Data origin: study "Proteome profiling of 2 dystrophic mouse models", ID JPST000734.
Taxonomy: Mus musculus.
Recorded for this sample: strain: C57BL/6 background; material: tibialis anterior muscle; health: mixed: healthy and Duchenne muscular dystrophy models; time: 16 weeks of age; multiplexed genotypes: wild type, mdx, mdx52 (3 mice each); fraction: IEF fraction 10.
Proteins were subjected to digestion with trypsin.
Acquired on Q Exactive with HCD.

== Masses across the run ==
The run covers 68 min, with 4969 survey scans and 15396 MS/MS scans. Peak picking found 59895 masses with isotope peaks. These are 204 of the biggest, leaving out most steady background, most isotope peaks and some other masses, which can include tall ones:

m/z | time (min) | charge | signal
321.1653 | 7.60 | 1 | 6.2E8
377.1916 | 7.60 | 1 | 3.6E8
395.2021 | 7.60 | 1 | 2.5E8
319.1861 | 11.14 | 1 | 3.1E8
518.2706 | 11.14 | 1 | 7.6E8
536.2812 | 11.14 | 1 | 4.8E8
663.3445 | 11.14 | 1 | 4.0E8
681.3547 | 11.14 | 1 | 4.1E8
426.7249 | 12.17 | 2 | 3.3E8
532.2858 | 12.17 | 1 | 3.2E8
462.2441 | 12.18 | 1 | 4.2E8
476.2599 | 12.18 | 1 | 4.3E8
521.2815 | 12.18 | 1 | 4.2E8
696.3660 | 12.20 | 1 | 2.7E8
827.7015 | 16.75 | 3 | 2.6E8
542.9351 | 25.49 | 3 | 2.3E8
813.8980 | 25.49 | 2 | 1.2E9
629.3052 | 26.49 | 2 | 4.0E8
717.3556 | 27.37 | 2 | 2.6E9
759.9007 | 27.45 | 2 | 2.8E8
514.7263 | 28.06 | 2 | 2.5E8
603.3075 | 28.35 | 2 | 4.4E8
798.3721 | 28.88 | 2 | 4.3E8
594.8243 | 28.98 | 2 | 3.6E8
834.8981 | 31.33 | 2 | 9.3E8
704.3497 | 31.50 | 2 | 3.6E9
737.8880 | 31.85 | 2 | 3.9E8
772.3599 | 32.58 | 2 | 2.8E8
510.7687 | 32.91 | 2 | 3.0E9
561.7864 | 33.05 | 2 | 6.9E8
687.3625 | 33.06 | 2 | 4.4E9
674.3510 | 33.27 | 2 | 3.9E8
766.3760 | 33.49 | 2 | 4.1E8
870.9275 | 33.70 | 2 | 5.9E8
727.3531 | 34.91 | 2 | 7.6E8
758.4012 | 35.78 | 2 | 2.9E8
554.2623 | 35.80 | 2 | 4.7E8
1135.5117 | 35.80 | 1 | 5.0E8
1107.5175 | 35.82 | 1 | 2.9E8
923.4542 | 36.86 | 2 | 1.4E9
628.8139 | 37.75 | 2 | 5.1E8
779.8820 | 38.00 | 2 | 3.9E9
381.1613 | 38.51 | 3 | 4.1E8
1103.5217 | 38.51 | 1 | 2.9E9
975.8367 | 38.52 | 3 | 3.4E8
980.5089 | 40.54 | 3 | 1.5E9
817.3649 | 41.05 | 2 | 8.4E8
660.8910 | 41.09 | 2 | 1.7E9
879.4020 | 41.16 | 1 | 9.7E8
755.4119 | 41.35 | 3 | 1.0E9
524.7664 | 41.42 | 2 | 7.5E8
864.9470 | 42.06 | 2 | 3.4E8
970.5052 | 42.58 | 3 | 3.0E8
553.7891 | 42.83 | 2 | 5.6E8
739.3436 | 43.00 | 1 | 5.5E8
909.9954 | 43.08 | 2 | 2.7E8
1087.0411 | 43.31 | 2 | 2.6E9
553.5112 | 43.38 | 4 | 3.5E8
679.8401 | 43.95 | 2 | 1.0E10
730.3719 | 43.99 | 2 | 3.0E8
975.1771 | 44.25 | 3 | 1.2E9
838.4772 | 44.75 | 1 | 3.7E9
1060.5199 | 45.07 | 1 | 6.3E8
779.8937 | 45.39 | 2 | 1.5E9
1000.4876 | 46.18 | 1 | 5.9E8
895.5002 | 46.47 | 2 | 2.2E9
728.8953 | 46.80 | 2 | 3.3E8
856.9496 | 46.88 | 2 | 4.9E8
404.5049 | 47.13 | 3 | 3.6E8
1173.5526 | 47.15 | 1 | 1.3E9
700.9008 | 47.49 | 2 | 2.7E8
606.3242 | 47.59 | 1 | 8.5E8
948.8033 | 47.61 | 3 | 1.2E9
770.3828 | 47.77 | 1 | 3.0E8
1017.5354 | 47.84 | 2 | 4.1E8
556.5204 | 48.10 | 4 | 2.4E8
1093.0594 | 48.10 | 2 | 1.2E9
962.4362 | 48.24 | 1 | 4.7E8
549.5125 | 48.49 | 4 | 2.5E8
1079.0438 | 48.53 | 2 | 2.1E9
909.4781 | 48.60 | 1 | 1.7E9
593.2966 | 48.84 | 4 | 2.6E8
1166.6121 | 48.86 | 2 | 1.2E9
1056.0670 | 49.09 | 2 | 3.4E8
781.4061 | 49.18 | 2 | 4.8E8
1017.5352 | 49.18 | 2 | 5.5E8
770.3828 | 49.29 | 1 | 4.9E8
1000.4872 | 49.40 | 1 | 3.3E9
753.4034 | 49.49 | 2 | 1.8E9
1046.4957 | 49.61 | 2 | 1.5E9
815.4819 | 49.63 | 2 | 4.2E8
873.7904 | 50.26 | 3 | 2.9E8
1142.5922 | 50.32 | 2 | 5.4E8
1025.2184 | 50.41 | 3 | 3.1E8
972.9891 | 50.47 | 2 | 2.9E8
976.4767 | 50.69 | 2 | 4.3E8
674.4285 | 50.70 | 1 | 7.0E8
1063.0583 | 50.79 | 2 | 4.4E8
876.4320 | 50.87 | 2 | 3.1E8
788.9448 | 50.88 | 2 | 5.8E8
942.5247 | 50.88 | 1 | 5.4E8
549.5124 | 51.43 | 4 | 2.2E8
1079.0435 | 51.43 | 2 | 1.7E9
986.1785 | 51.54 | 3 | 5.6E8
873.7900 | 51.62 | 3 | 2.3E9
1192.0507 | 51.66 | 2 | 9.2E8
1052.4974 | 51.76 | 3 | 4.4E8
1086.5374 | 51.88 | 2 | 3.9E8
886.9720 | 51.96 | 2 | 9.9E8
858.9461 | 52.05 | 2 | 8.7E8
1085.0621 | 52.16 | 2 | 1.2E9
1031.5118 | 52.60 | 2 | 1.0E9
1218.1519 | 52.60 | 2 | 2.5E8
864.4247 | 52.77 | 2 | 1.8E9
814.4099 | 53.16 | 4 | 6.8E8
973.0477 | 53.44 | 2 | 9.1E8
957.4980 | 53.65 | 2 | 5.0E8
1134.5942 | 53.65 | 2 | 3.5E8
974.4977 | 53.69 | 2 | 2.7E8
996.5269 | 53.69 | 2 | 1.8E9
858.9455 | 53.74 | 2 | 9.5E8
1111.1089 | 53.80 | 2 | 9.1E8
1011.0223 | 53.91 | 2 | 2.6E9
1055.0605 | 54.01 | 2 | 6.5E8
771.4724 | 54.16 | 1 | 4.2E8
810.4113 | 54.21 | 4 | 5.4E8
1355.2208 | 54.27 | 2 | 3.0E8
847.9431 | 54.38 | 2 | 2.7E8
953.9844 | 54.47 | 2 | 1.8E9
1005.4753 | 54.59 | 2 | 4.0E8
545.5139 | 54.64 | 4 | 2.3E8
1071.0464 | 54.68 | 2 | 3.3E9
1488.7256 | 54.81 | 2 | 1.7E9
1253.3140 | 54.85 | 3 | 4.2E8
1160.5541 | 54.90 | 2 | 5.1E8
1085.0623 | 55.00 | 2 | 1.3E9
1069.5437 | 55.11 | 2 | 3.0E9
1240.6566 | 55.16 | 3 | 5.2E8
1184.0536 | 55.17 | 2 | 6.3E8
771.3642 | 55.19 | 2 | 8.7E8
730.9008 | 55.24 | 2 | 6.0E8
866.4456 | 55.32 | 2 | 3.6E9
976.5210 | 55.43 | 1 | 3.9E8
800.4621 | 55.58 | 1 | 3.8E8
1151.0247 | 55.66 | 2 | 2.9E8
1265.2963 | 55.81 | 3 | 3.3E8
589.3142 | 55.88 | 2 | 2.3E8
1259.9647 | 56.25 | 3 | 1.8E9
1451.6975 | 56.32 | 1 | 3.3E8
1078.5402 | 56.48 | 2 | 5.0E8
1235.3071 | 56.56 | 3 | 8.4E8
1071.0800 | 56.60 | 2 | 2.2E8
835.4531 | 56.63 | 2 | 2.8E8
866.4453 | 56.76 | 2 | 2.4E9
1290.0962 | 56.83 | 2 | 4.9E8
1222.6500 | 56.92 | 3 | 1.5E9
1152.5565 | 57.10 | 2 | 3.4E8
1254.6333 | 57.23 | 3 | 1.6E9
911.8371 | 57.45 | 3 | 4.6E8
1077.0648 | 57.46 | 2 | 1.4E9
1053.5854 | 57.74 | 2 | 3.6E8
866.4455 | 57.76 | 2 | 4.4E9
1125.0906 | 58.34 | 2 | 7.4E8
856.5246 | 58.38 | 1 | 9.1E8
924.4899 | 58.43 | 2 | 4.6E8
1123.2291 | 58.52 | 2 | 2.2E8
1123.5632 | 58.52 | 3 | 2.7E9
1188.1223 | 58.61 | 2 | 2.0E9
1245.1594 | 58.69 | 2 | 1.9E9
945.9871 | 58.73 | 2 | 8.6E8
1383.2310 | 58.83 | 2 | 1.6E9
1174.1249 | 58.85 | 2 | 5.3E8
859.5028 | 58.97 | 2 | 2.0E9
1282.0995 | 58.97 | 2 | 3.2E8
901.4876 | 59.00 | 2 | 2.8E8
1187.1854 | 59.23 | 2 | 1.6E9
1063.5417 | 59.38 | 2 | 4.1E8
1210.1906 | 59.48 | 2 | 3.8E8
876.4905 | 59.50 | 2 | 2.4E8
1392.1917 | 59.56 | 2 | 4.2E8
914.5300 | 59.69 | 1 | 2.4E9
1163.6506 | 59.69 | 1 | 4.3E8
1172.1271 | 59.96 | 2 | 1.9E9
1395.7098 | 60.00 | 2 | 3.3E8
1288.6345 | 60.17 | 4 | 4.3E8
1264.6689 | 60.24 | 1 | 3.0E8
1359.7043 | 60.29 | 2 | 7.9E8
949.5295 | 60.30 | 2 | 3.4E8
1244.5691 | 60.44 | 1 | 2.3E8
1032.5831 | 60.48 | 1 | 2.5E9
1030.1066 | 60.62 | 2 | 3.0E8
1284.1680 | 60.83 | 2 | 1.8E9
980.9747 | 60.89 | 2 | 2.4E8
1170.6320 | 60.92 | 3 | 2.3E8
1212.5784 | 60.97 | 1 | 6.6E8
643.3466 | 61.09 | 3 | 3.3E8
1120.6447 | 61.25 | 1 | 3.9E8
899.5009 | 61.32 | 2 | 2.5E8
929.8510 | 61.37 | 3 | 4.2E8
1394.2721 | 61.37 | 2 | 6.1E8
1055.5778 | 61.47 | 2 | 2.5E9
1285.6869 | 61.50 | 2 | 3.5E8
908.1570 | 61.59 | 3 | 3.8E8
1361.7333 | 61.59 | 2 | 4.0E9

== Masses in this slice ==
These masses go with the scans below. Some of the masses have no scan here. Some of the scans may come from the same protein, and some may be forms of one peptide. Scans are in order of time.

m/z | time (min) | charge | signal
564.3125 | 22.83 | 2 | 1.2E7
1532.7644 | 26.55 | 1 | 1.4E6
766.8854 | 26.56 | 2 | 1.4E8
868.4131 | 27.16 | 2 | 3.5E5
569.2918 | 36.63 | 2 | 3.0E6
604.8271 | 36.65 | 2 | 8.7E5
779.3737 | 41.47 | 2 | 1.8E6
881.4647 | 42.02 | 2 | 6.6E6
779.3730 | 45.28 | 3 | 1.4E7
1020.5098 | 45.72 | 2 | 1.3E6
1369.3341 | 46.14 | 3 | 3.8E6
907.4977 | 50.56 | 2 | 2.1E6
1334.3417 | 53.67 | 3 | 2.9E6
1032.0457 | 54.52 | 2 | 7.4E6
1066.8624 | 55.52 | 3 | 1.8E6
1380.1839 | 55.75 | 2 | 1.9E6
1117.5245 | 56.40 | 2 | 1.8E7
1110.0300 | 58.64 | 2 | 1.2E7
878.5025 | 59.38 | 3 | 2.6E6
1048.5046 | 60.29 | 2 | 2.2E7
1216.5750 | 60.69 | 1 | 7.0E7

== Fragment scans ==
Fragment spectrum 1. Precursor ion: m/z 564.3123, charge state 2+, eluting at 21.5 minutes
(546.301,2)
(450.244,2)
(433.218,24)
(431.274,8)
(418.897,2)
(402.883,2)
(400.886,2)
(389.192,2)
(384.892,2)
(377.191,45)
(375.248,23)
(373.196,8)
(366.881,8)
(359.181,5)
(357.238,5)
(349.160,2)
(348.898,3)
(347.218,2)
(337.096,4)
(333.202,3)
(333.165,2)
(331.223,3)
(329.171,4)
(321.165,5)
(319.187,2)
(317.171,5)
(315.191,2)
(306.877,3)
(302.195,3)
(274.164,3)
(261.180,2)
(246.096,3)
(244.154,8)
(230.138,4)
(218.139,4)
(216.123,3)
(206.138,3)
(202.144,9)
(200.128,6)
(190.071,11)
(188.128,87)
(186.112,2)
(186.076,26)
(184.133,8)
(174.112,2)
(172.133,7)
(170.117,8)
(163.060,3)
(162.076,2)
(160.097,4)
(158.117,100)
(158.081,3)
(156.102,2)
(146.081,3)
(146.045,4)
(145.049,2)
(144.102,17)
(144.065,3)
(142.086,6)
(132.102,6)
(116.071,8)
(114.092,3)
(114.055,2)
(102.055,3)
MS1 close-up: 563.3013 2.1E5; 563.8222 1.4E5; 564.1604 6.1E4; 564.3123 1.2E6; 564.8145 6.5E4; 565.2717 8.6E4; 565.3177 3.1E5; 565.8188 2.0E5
Peak labels: no ion series assigned
Top hit: not identified

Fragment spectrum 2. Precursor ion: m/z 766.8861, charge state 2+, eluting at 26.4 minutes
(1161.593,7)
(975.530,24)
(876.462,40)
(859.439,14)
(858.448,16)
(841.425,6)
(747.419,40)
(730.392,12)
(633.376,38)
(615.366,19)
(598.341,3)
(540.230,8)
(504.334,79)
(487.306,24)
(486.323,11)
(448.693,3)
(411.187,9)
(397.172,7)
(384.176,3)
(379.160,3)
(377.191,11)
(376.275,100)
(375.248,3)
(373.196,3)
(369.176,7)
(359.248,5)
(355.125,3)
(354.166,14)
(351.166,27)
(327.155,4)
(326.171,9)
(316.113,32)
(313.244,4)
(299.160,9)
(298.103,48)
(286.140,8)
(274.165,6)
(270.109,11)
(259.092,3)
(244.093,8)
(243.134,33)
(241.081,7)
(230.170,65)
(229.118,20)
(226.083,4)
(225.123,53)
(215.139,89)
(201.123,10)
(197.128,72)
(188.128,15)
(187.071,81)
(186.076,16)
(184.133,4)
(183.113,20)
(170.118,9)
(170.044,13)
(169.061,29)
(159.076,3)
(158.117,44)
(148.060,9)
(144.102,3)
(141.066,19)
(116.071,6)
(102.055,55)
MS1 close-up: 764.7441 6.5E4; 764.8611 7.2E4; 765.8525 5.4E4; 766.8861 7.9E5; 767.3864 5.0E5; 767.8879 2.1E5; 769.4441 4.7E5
Peak labels: y1+ +K[TMT6plex] 376.275 | y2+ +Q 504.334 | y3+ +E 633.376 | y4+ +N 747.419 | y5+ +E 876.462 | y6+ +V 975.530 | y8+ +GE 1161.593 | b2+ +EL 243.134 | y1-NH3+ 359.248 | y2-H2O+ 486.323 | y2-NH3+ 487.306 | y3-H2O+ 615.366 | y4-NH3+ 730.392 | y5-H2O+ 858.448 | y5-NH3+ 859.439 | b2-H2O+ 225.123 | b3-H2O+ 354.166 | b4-H2O+ 411.187 | b5-H2O+ 540.230 | a1+ 102.055 | a2+ 215.139 | internal-EG-CO 159.076 | internal-EG-H2O 169.061 | internal-EG 187.071 | internal-EV-CO 201.123 | internal-EN-H2O 226.083 | internal-EV 229.118 | internal-EN 244.093 | internal-GEV 286.140 | internal-EGE-H2O 298.103 | internal-EGE 316.113 | tag ion 230.170
Top hit: ELEGEVENEQK[TMT6plex] (prob. 0.99)
From: Myosin-1 (Myh1, Q5SX40) (or a close relative)

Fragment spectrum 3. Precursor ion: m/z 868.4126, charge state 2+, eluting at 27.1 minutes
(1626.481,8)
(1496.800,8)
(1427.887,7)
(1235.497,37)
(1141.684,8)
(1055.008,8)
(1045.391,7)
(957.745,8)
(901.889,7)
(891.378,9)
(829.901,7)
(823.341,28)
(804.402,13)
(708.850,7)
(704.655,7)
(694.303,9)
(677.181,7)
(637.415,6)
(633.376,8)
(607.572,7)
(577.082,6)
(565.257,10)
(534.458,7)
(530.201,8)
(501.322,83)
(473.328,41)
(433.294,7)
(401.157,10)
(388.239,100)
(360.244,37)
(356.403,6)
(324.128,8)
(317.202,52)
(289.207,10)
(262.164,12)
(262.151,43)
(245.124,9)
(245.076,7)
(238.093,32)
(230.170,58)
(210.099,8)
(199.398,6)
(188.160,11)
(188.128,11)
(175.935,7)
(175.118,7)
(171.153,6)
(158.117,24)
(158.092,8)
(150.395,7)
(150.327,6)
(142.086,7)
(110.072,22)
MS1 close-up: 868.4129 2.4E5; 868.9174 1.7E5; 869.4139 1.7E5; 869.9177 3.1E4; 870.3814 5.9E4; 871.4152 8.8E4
Peak labels: y1+ +R 175.118 | y2+ +S 262.151 | y5+ +SSE 565.257 | y6+ +E 694.303 | y7+ +E 823.341 | y11+ 1235.497 | b1+ +[TMT6plex]-S 317.202 | b2+ +A 388.239 | b3+ +L 501.322 | y1-NH3+ 158.092 | y2-NH3+ 245.124 | a1+ 289.207 | a2+ 360.244 | a3+ 473.328 | internal-ED 245.076 | tag ion 230.170
Top hit: [TMT6plex]-SALPAEDEESSESR (prob. 0.99)
From: General transcription factor II-I (Gtf2i, Q9ESZ8)

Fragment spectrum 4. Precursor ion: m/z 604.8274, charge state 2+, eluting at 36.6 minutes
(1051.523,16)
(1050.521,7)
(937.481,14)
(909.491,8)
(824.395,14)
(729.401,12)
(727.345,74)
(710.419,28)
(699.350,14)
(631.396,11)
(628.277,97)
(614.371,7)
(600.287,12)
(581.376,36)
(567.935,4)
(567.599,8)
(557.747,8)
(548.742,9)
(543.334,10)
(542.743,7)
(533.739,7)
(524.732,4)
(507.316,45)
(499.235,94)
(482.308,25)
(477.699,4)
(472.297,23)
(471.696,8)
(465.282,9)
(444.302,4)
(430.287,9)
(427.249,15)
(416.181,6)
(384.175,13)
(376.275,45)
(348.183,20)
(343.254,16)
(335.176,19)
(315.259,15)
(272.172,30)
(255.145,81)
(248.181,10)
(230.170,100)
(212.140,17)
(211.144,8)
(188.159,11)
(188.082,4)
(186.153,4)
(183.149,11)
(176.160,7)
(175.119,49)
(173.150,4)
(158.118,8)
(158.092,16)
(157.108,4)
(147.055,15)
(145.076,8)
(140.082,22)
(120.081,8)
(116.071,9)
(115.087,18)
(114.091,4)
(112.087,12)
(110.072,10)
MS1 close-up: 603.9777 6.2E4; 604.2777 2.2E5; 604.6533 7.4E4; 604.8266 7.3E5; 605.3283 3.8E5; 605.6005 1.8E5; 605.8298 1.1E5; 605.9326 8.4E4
Peak labels: y1+ +R 175.119 | y2+ +P 272.172 | y4+ +PL 482.308 | y5+ +V 581.376 | y6+ +E 710.419 | b3+ +[TMT6plex]-DGD[Dehydrated] 499.235 | b4+ +E 628.277 | b5+ +V 727.345 | b6+ +P 824.395 | b7+ +L 937.481 | y1-H2O+ 157.108 | y1-NH3+ 158.092 | y2-NH3+ 255.145 | y4-NH3+ 465.282 | a4+ 600.287 | a5+ 699.350 | a7+ 909.491 | internal-PL-CO 183.149 | internal-PL 211.144 | Imm-R-NH3 112.087 | tag ion 230.170
Top hit: [TMT6plex]-DGD[Dehydrated]EVPLPR (prob. 0.45); [TMT6plex]-D[Dehydrated]GDEVPLPR (prob. 0.45)
Too few site-determining ions to place the modification firmly.
From: Metaxin-1 (Mtx1, P47802)

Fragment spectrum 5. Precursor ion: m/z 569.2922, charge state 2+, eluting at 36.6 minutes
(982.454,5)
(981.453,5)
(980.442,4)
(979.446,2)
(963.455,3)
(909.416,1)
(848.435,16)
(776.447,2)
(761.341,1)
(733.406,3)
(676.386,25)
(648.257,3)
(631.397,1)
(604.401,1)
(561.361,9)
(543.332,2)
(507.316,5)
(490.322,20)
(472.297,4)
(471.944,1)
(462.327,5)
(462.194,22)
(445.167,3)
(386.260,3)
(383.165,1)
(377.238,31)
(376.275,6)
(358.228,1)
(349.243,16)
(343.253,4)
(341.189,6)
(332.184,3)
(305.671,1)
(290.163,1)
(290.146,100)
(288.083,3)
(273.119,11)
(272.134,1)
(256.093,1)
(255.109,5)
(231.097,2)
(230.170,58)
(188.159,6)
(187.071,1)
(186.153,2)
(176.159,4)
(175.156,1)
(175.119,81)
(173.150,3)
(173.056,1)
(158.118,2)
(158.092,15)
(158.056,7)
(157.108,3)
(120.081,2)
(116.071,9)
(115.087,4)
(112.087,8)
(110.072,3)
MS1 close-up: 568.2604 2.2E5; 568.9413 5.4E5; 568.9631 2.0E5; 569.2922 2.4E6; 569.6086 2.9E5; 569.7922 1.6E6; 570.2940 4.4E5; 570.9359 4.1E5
Peak labels: y1+ +R 175.119 | y2+ +D 290.146 | y4+ +GN[Deamidated] 462.194 | y6+ +AD 648.257 | y7+ +L 761.341 | b1+ +[TMT6plex]-F 377.238 | b2+ +L 490.322 | b3+ +A 561.361 | b4+ +D 676.386 | b5+ +G 733.406 | b6+ +N[Deamidated] 848.435 | b7+ +D 963.455 | y1-H2O+ 157.108 | y1-NH3+ 158.092 | y2-H2O+ 272.134 | y2-NH3+ 273.119 | y4-NH3+ 445.167 | a1+ 349.243 | a2+ 462.327 | internal-DG 173.056 | internal-AD 187.071 | internal-DGN[Deamidated] 288.083 | Imm-R-NH3 112.087 | Imm-F 120.081 | tag ion 230.170
Top hit: [TMT6plex]-FLADGN[Deamidated]DR (prob. 0.99)
From: Protein unc-45 homolog B (Unc45b, Q8CGY6)

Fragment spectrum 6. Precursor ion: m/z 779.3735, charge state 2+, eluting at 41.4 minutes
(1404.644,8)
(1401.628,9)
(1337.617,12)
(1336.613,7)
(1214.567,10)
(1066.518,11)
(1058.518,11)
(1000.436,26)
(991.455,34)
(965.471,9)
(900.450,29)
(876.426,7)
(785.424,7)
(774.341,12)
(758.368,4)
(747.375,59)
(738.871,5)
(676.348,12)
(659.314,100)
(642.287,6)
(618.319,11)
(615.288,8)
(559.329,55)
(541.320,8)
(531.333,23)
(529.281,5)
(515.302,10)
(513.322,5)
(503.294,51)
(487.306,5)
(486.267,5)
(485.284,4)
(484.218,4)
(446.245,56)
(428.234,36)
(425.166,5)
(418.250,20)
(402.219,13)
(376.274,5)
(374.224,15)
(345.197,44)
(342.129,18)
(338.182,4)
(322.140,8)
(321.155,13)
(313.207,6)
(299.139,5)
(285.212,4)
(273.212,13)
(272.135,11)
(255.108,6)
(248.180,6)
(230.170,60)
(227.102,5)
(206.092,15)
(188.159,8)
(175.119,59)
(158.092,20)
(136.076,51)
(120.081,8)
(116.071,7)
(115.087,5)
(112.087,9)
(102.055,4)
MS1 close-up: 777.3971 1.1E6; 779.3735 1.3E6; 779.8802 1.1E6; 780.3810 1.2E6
Peak labels: y1+ +R 175.119 | y4+ +LTN 503.294 | y5+ +D 618.319 | y8+ +FAE 965.471 | y9+ +T 1066.518 | y1-NH3+ 158.092 | y2-NH3+ 272.135 | y4-H2O+ 485.284 | y4-NH3+ 486.267 | b2-CH4SO+ 428.234 | b3-CH4SO+ 529.281 | b4-CH4SO+ 676.348 | b6-CH4SO+ 876.426 | b7-CH4SO+ 991.455 | precursor-CH4SO++ 747.375 | Imm-E 102.055 | Imm-R-NH3 112.087 | Imm-F 120.081 | tag ion 230.170
Top hit: [TMT6plex]-M[Oxidation]DTFAEDLTNR (prob. 0.98)
From: WASH complex subunit 4 (Washc4, Q3UMB9)

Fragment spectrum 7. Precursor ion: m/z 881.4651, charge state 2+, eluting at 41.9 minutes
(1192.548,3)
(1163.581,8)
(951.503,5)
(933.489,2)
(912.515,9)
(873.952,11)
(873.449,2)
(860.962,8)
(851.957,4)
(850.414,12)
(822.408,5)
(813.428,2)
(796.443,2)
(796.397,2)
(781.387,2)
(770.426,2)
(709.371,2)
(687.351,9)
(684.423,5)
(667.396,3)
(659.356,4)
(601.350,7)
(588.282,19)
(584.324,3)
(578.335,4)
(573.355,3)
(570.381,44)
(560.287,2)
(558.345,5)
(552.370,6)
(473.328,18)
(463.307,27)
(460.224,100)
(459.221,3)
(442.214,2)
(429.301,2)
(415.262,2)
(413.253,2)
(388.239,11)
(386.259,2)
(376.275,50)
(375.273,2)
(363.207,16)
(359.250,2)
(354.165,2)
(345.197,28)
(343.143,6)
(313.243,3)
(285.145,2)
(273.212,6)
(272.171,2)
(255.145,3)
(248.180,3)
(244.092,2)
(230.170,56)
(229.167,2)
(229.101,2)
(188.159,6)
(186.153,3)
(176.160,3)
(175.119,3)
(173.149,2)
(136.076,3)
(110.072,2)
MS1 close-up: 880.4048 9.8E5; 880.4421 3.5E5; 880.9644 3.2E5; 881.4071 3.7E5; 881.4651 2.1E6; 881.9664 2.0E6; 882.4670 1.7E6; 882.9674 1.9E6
Peak labels: y1+ +K[TMT6plex] 376.275 | y2+ +P 473.328 | y3+ +P 570.381 | y4+ +N 684.423 | y6+ +PM 912.515 | y10++ 709.371 | b1+ +[TMT6plex]-D 345.197 | b2+ +D 460.224 | b3+ +Q 588.282 | b4+ +V 687.351 | b5+ +Y 850.414 | b8+ +PMN 1192.548 | y1-NH3+ 359.250 | y3-H2O+ 552.370 | y4-NH3+ 667.396 | b2-H2O+ 442.214 | a3+ 560.287 | a4+ 659.356 | internal-PM 229.101 | internal-DQ 244.092 | internal-PMN 343.143 | Imm-Y 136.076 | tag ion 230.170
Top hit: [TMT6plex]-DDQVYPMNPPK[TMT6plex] (prob. 0.99)
From: Myosin-1 (Myh1, Q5SX40)

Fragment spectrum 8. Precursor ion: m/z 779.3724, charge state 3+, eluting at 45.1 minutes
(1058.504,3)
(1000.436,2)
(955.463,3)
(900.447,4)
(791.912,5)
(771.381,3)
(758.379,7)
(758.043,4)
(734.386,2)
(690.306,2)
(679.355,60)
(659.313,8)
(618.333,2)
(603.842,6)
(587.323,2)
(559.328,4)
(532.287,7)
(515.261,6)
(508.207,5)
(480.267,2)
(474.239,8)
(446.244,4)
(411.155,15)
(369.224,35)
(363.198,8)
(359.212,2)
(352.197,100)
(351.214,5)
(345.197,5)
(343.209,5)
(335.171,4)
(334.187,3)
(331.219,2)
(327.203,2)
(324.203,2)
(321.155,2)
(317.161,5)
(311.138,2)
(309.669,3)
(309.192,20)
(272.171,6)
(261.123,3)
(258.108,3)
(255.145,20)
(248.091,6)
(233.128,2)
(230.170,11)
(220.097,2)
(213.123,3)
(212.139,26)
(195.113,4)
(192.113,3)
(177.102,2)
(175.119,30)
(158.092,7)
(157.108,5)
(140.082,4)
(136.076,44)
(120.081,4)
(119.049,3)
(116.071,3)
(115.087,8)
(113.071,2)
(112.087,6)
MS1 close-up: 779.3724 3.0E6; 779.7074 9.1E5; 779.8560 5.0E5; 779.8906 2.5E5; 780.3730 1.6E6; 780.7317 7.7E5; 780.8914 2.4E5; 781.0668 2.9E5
Peak labels: y1+ +R 175.119 | y3+ +TS 363.198 | b1+ +[TMT6plex]-E 359.212 | b2+ +D 474.239 | b3+ +I 587.323 | b4+ +F 734.386 | b6++ +K[TMT6plex]D 603.842 | b9++ +NFD 791.912 | y1-H2O+ 157.108 | y1-NH3+ 158.092 | y6-CH4SO+ 690.306 | a1+ 331.219 | a2+ 446.244 | a3+ 559.328 | precursor-CH4SO+++ 758.043 | Imm-R-NH3 112.087 | Imm-F 120.081 | tag ion 230.170 | precursor-CH4SO+++ M+1 758.379
Top hit: [TMT6plex]-EDIFK[TMT6plex]DNFDEM[Oxidation]DTSR (prob. 0.90)
From: Tubulin gamma-1 chain (Tubg1, P83887)

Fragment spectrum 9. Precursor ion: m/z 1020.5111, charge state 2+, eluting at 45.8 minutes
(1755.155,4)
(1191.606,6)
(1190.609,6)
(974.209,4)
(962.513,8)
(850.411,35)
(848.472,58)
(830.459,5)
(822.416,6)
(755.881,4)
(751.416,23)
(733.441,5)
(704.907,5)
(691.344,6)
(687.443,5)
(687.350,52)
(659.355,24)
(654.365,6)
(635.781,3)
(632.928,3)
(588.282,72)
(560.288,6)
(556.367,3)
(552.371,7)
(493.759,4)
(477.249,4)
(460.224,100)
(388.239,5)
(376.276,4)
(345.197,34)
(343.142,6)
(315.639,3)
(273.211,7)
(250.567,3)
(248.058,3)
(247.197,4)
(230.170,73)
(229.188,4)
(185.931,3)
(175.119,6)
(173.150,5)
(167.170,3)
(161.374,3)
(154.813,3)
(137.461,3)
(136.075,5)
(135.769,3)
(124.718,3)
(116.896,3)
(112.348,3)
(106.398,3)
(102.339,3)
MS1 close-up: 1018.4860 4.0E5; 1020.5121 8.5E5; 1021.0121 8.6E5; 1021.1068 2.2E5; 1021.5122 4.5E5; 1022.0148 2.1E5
Against scan 7, the neutral mass is about 278.09 Da heavier. Shared peaks include scan 7's b1+, b2+, b3+, b4+ and b5+. Moved by the same mass: that scan's y1+ to 654.365 (y3+ here), y2+ to 751.416 (y4+ here), y3+ to 848.472 (y5+ here), y4+ to 962.513 (y6+ here), y6+ to 1190.609 (y8+ here).
Peak labels: y3+ +K[TMT6plex]YD 654.365 | y4+ +P 751.416 | y5+ +P 848.472 | y6+ +N 962.513 | y8+ +PM 1190.609 | b1+ +[TMT6plex]-D 345.197 | b2+ +D 460.224 | b3+ +Q 588.282 | b4+ +V 687.350 | b5+ +Y 850.411 | y5-H2O+ 830.459 | a3+ 560.288 | a4+ 659.355 | a5+ 822.416 | internal-PMN 343.142 | internal-PPK[TMT6plex] 552.371 | Imm-Y 136.075 | tag ion 230.170 | y8+ M+1 1191.606
Top hit: [TMT6plex]-DDQVYPMNPPK[TMT6plex]YD (prob. 0.99)
From: Myosin-1 (Myh1, Q5SX40)

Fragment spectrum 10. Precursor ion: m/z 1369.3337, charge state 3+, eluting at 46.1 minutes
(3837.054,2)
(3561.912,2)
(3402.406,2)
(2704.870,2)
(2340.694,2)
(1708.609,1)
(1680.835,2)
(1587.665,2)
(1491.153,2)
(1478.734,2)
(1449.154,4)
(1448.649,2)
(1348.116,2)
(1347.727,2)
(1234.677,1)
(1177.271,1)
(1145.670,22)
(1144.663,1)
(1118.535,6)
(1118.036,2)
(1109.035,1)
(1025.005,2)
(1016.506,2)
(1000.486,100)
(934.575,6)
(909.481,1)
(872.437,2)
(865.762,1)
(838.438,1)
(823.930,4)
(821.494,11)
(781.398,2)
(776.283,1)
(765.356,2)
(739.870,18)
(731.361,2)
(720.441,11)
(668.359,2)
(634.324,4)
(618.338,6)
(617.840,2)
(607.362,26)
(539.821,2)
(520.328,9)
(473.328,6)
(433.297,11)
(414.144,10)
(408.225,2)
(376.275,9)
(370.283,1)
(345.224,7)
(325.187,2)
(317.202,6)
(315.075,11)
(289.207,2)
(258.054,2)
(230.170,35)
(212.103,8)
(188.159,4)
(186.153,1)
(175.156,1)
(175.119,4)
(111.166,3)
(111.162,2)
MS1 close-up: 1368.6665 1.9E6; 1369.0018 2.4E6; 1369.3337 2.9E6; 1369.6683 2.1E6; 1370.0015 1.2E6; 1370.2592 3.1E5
Peak labels: y1+ +K[TMT6plex] 376.275 | y2+ +G 433.297 | y3+ +S 520.328 | y4+ +S 607.362 | y5+ +L 720.441 | y6+ +T 821.494 | y7+ +L 934.575 | y9+ +PN 1145.670 | y11+ +SD 1347.727 | b1+ +[TMT6plex]-S 317.202 | b4+ +TSE 634.324 | b7+ +NK[TMT6plex]E 1234.677 | b7++ 617.840 | b9+ +ED 1478.734 | b9++ 739.870 | b9-NH3++ 731.361 | a1+ 289.207 | internal-PNL 325.187 | tag ion 230.170 | b7++ M+1 618.338
Top hit: [TMT6plex]-STSENK[TMT6plex]EEDM[Oxidation]LSGTEADAGC[Carbamidomethyl]GLSDPNLTLSSGK[TMT6plex] at M+2 (prob. 0.90)
From: Leucine-rich repeat-containing protein 47 (Lrrc47, Q505F5)

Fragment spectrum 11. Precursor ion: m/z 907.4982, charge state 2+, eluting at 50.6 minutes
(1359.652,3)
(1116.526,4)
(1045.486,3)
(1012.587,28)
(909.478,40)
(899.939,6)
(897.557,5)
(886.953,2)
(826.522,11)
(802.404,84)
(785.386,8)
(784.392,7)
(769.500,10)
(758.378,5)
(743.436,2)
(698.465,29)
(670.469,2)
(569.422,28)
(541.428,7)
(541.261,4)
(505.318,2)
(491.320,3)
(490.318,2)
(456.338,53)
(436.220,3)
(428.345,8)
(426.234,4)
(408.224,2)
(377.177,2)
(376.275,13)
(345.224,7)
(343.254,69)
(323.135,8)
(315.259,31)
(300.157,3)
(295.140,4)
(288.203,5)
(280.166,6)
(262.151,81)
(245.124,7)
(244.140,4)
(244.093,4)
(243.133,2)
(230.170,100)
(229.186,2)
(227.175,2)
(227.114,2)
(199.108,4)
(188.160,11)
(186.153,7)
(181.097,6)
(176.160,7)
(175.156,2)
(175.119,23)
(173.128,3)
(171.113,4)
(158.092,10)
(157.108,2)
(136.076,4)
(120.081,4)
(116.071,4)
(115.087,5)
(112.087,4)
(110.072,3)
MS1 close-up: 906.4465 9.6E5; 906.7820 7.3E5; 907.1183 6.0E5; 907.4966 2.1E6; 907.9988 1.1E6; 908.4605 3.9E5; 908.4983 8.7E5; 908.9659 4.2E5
Peak labels: y1+ +R 175.119 | y2+ +S 262.151 | y3+ +D 377.177 | y7+ 802.404 | y10+ +GAD 1045.486 | y11+ +A 1116.526 | b1+ +[TMT6plex]-L 343.254 | b2+ +L 456.338 | b3+ +L 569.422 | b4+ +E 698.465 | b5+ +A 769.500 | b6+ +G 826.522 | b7+ +A 897.557 | b8+ +D 1012.587 | y1-H2O+ 157.108 | y1-NH3+ 158.092 | y2-H2O+ 244.140 | y2-NH3+ 245.124 | y7-H2O+ 784.392 | a1+ 315.259 | a2+ 428.345 | a3+ 541.428 | a4+ 670.469 | internal-PT-CO 171.113 | internal-PT-H2O 181.097 | internal-PT 199.108 | internal-LL 227.175 | internal-LE 243.133 | internal-QD 244.093 | internal-PTVQ 426.234 | internal-PTVQD 541.261 | Imm-R-NH3 112.087 | tag ion 230.170
Top hit: [TMT6plex]-LLLEAGADPTVQDSR (prob. 0.99)
From: tRNA endonuclease ANKZF1 (Ankzf1, Q80UU1)

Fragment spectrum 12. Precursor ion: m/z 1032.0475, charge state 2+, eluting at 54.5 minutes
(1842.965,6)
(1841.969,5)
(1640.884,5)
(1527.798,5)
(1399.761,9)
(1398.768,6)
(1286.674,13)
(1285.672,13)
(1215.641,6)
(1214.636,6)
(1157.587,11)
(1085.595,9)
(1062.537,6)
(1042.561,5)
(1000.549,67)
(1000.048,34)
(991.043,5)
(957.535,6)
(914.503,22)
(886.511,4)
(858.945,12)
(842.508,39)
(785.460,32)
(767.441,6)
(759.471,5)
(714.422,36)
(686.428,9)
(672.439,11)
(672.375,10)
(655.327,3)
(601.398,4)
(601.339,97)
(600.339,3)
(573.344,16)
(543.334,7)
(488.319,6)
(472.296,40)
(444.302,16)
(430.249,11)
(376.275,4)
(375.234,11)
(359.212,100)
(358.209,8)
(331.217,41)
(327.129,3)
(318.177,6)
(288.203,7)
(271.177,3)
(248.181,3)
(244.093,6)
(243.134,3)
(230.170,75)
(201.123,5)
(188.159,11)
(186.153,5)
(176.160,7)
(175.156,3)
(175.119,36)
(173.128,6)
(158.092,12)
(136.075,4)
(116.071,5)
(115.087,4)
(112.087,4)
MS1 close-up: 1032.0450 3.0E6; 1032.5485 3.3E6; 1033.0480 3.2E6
Peak labels: y1+ +R 175.119 | y2+ +L 288.203 | y3+ +S 375.234 | y4+ +I 488.319 | y5+ +L 601.398 | y6+ +A 672.439 | y7+ +S 759.471 | b1+ +[TMT6plex]-E 359.212 | b2+ +I 472.296 | b3+ +E 601.339 | b4+ +I 714.422 | b5+ +A 785.460 | b6+ +E 914.503 | b7+ +Q 1042.561 | b8+ +D 1157.587 | y1-NH3+ 158.092 | y2-NH3+ 271.177 | y3-NH3+ 358.209 | y8-CH4SO+ 842.508 | y9-CH4SO+ 957.535 | y10-CH4SO+ 1085.595 | y11-CH4SO+ 1214.636 | y12-CH4SO+ 1285.672 | y14-CH4SO+ 1527.798 | y15-CH4SO+ 1640.884 | a1+ 331.217 | a2+ 444.302 | a3+ 573.344 | a4+ 686.428 | a6+ 886.511 | precursor-CH4SO++ 1000.048 | internal-IS-CO 173.128 | internal-IS 201.123 | internal-IE 243.134 | internal-QD 244.093 | Imm-R-NH3 112.087 | tag ion 230.170 | precursor-CH4SO++ M+1 1000.549 | y11-CH4SO+ M+1 1215.641 | y12-CH4SO+ M+1 1286.674
Top hit: [TMT6plex]-EIEIAEQDM[Oxidation]SALISLR (prob. 0.99)
From: S-adenosylhomocysteine hydrolase-like protein 1 (Ahcyl1, Q80SW1)

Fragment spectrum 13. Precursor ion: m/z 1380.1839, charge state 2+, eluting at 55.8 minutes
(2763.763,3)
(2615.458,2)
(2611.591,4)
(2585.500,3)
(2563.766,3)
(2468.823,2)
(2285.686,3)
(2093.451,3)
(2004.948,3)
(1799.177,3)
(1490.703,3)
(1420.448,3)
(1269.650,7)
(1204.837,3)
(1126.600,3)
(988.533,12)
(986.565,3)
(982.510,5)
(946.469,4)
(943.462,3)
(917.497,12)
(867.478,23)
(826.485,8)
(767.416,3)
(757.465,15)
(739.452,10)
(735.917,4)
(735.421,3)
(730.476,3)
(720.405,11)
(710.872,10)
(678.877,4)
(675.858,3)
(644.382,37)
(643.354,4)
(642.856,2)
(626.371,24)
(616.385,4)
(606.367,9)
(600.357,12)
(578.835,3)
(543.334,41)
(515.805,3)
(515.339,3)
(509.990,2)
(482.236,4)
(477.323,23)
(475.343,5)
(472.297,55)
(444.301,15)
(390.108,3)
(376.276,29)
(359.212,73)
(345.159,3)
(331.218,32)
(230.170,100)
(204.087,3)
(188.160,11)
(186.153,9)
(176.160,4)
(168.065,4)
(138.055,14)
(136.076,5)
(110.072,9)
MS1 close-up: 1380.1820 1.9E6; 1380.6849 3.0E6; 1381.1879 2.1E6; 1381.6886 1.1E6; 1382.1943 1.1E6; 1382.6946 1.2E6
Peak labels: y1+ +K[TMT6plex] 376.276 | y2+ +T 477.323 | y3+ +E 606.367 | y4+ +N 720.405 | y5+ +F 867.478 | y6+ +D 982.510 | y9+ +SSL 1269.650 | b1+ +[TMT6plex]-E 359.212 | b2+ +L 472.297 | b3+ +A 543.334 | b4+ +T 644.382 | b5+ +I 757.465 | b6+ +C[Carbamidomethyl] 917.497 | b7+ +A 988.533 | b4-H2O+ 626.371 | b5-H2O+ 739.452 | a1+ 331.218 | a2+ 444.301 | a3+ 515.339 | a4+ 616.385 | internal-IC[Carbamidomethyl]A 345.159 | internal-C[Carbamidomethyl]ND 390.108 | tag ion 230.170
Top hit: [TMT6plex]-ELATIC[Carbamidomethyl]ALC[Carbamidomethyl]NDSSLDFNETK[TMT6plex] (prob. 0.99)
From: Sarcoplasmic/endoplasmic reticulum calcium ATPase 1 (Atp2a1, Q8R429)

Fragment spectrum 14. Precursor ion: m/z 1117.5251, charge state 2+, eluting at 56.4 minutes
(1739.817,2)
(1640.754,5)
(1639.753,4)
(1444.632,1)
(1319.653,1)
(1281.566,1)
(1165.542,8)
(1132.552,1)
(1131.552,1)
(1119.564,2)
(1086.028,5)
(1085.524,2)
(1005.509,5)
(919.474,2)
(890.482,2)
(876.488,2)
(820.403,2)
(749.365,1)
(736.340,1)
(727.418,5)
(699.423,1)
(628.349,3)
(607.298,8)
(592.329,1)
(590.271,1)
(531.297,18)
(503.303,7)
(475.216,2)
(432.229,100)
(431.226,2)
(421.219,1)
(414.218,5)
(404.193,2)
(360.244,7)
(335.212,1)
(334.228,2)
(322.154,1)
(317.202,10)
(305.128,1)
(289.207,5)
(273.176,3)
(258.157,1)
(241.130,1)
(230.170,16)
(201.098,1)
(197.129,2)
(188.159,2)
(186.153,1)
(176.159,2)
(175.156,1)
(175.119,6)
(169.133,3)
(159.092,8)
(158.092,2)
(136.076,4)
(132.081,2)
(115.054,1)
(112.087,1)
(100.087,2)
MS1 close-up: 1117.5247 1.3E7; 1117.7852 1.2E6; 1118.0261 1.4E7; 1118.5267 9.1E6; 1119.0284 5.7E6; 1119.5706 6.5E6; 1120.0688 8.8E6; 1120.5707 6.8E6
Peak labels: y1+ +R 175.119 | y2+ +M[Oxidation] 322.154 | b1+ +[TMT6plex]-S 317.202 | b2+ +D 432.229 | b3+ +V 531.297 | b4+ +P 628.349 | b5+ +V 727.418 | b6+ +Y 890.482 | b7+ +D 1005.509 | y1-NH3+ 158.092 | y2-CH4SO+ 258.157 | y2-NH3+ 305.128 | y3-CH4SO+ 421.219 | y4-CH4SO+ 607.298 | y5-CH4SO+ 736.340 | y9-CH4SO+ 1165.542 | y13-CH4SO+ 1639.753 | b2-H2O+ 414.218 | b9-H2O+ 1131.552 | a1+ 289.207 | a3+ 503.303 | a5+ 699.423 | precursor-CH4SO++ 1085.524 | internal-VP-CO 169.133 | internal-VP 197.129 | internal-PVYD 475.216 | Imm-R-NH3 112.087 | Imm-Y 136.076 | Imm-W 159.092 | tag ion 230.170 | b9-H2O+ M+1 1132.552 | y13-CH4SO+ M+1 1640.754
Top hit: [TMT6plex]-SDVPVYDGSWVEWYM[Oxidation]R (prob. 0.99)
From: 3-mercaptopyruvate sulfurtransferase (Mpst, Q99J99)

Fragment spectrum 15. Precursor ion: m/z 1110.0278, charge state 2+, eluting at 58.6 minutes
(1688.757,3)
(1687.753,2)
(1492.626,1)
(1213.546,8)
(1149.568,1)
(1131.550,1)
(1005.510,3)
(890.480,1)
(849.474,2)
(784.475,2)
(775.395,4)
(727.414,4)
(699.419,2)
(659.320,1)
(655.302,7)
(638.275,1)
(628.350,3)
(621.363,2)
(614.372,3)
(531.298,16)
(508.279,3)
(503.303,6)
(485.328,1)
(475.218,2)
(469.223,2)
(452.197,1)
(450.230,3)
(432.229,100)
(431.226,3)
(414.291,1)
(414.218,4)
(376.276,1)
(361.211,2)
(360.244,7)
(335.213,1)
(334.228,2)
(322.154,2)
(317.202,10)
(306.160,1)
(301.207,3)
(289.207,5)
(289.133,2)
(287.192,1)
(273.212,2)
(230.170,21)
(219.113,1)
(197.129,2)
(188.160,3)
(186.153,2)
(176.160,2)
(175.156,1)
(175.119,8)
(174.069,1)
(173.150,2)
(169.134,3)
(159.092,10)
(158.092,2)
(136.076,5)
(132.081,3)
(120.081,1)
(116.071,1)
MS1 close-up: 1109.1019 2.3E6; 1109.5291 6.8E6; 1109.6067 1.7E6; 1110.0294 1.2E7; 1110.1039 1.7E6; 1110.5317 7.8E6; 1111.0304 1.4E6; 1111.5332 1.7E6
Peak labels: y1+ +R 175.119 | y2+ +M 306.160 | y3+ +Y 469.223 | y4+ +W 655.302 | y9+ 1213.546 | y13+ 1687.753 | b1+ +[TMT6plex]-S 317.202 | b2+ +D 432.229 | b3+ +V 531.298 | b4+ +P 628.350 | b5+ +V 727.414 | b6+ +Y 890.480 | b7+ +D 1005.510 | b9+ +GS 1149.568 | y1-NH3+ 158.092 | y2-NH3+ 289.133 | y3-NH3+ 452.197 | y4-NH3+ 638.275 | b2-H2O+ 414.218 | b9-H2O+ 1131.550 | a1+ 289.207 | a3+ 503.303 | a5+ 699.419 | internal-VP-CO 169.134 | internal-VP 197.129 | internal-PVYD 475.218 | Imm-Y 136.076 | Imm-W 159.092 | tag ion 230.170 | y13+ M+1 1688.757
Top hit: [TMT6plex]-SDVPVYDGSWVEWYMR at M+1 (prob. 0.99)
From: 3-mercaptopyruvate sulfurtransferase (Mpst, Q99J99)

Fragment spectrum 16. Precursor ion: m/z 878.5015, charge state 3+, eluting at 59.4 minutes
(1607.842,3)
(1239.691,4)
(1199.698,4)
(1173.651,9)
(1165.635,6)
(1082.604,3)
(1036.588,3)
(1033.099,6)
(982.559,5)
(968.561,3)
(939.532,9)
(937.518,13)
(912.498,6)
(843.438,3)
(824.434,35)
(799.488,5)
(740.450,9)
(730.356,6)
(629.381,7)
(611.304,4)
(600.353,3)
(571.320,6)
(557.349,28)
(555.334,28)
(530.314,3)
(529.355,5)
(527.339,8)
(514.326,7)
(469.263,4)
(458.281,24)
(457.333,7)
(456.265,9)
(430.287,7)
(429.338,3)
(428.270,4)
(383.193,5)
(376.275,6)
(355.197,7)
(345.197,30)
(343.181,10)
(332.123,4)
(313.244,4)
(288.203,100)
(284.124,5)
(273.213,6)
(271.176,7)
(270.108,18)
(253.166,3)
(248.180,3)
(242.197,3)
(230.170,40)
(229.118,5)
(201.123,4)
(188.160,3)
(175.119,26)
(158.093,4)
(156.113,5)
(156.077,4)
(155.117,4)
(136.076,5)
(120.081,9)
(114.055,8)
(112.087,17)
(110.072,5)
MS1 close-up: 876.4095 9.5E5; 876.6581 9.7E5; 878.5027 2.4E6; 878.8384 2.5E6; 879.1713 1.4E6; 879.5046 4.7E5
Peak labels: y1+ +R 175.119 | y2+ +I 288.203 | y5+ +PAD 571.320 | y7++ +K[TMT6plex]V 514.326 | y9+ +GD 1199.698 | y9++ 600.353 | b4+ 456.265 | b5+ +V 555.334 | b7++ +PG 355.197 | b8+ +D 824.434 | b9+ +I 937.518 | b9++ 469.263 | b10+ +V 1036.588 | b11+ +E 1165.635 | b17++ 982.559 | b21++ 1173.651 | y1-NH3+ 158.093 | y2-NH3+ 271.176 | internal-DI-CO 201.123 | internal-DI 229.118 | internal-PGD 270.108 | internal-PAD 284.124 | internal-PGDI 383.193 | internal-K[TMT6plex]V-CO 429.338 | internal-K[TMT6plex]V 457.333 | internal-GDK[TMT6plex] 530.314 | internal-PGDIVE 611.304 | internal-VGDK[TMT6plex] 629.381 | Imm-R-NH3 112.087 | tag ion 230.170
Top hit: ARDIVPGDIVEVAVGDK[TMT6plex]VPADIR (prob. 0.70); ARDIVPGDIVEVAVGDK[TMT6plex]VPADLR (prob. 0.25)
The sequence fits with Ile and with Leu.
From: Sarcoplasmic/endoplasmic reticulum calcium ATPase 1 (Atp2a1, Q8R429) (or a close relative)

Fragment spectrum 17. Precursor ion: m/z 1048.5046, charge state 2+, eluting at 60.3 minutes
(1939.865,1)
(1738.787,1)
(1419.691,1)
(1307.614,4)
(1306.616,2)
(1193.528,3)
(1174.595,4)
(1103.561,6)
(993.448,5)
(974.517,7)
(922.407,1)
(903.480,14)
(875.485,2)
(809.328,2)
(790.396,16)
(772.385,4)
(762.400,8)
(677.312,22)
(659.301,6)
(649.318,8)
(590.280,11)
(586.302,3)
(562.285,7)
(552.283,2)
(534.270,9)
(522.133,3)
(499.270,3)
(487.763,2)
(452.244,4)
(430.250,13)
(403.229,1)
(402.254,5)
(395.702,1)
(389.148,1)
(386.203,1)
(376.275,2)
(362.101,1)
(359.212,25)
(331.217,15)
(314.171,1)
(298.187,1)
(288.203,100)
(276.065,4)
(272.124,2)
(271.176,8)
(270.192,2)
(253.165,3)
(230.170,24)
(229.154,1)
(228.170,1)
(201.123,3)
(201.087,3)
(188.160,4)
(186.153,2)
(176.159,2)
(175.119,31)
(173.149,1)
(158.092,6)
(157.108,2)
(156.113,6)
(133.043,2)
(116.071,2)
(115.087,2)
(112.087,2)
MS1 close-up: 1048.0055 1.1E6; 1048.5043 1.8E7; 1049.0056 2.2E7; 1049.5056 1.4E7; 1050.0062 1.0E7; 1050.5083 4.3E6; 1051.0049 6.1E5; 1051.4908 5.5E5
Peak labels: y1+ +R 175.119 | y2+ +I 288.203 | y3+ +D 403.229 | y4+ +M 534.270 | y6+ +C[Carbamidomethyl]D 809.328 | y7+ +L 922.407 | y8+ +A 993.448 | y10+ +AE 1193.528 | y11+ +L 1306.616 | y12+ +I 1419.691 | b1+ +[TMT6plex]-E 359.212 | b2+ +A 430.250 | b3+ +C[Carbamidomethyl] 590.280 | b4+ +S 677.312 | b5+ +I 790.396 | b6+ +L 903.480 | b7+ +A 974.517 | b8+ +E 1103.561 | b9+ +A 1174.595 | y1-H2O+ 157.108 | y1-NH3+ 158.092 | y2-H2O+ 270.192 | y2-NH3+ 271.176 | y3-NH3+ 386.203 | b4-H2O+ 659.301 | b5-H2O+ 772.385 | a1+ 331.217 | a2+ 402.254 | a3+ 562.285 | a4+ 649.318 | a5+ 762.400 | a6+ 875.485 | internal-AE 201.087 | internal-SI 201.123 | internal-AEA 272.124 | internal-C[Carbamidomethyl]D 276.065 | internal-LAE 314.171 | internal-DMD 362.101 | internal-LC[Carbamidomethyl]D 389.148 | internal-C[Carbamidomethyl]DMD 522.133 | Imm-R-NH3 112.087 | Imm-C(cam) 133.043 | tag ion 230.170 | y11+ M+1 1307.614
Top hit: [TMT6plex]-EAC[Carbamidomethyl]SILAEALC[Carbamidomethyl]DMDIR (prob. 0.99)
From: Protein phosphatase 1 regulatory subunit (Ppp1r12b, A6H644)

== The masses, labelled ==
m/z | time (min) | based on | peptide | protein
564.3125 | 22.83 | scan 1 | unknown | -
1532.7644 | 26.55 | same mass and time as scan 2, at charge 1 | ELEGEVENEQK[TMT6plex] | Myh1 (or a close relative)
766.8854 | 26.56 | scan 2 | ELEGEVENEQK[TMT6plex] | Myh1 (or a close relative)
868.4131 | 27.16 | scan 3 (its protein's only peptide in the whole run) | [TMT6plex]-SALPAEDEESSESR | Gtf2i (rests on one peptide)
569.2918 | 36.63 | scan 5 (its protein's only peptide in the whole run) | [TMT6plex]-FLADGN[Deamidated]DR | Unc45b (rests on one peptide)
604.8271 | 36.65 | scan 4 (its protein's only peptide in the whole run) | [TMT6plex]-DGD[Dehydrated]EVPLPR (site uncertain) | Mtx1 (rests on one peptide)
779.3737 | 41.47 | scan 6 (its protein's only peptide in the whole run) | [TMT6plex]-M[Oxidation]DTFAEDLTNR | Washc4 (rests on one peptide)
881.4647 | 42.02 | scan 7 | [TMT6plex]-DDQVYPMNPPK[TMT6plex] | Myh1
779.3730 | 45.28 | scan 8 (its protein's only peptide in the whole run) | [TMT6plex]-EDIFK[TMT6plex]DNFDEM[Oxidation]DTSR | Tubg1 (rests on one peptide)
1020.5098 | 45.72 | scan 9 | [TMT6plex]-DDQVYPMNPPK[TMT6plex]YD | Myh1
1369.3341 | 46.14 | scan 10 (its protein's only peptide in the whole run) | [TMT6plex]-STSENK[TMT6plex]EEDM[Oxidation]LSGTEADAGC[Carbamidomethyl]GLSDPNLTLSSGK[TMT6plex] at M+2 | Lrrc47 (rests on one peptide)
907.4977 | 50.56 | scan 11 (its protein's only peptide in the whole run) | [TMT6plex]-LLLEAGADPTVQDSR | Ankzf1 (rests on one peptide)
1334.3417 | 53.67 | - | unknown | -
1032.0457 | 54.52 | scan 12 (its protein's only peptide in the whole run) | [TMT6plex]-EIEIAEQDM[Oxidation]SALISLR | Ahcyl1 (rests on one peptide)
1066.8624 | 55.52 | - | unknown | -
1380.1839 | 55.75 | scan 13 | [TMT6plex]-ELATIC[Carbamidomethyl]ALC[Carbamidomethyl]NDSSLDFNETK[TMT6plex] | Atp2a1
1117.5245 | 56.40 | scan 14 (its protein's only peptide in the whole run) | [TMT6plex]-SDVPVYDGSWVEWYM[Oxidation]R | Mpst (rests on one peptide)
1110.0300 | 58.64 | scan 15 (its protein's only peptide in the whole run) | [TMT6plex]-SDVPVYDGSWVEWYMR at M+1 | Mpst (rests on one peptide)
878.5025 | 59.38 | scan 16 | ARDIVPGDIVEVAVGDK[TMT6plex]VPADIR (I or L uncertain) | Atp2a1 (or a close relative)
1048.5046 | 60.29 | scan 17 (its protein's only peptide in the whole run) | [TMT6plex]-EAC[Carbamidomethyl]SILAEALC[Carbamidomethyl]DMDIR | Ppp1r12b (rests on one peptide)
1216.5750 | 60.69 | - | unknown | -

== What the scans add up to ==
- Scans 2, 7 and 9: 3 peptides of Myosin-1 (Myh1, Q5SX40). These scans cover residues 74-86 and 1828-1838 of its 1942 residues. 1 of the peptides could also come from a close relative.
- Scans 13 and 16: 2 peptides of Sarcoplasmic/endoplasmic reticulum calcium ATPase 1 (Atp2a1, Q8R429). These scans cover residues 142-164 and 412-431 of its 994 residues. 1 of the peptides could also come from a close relative.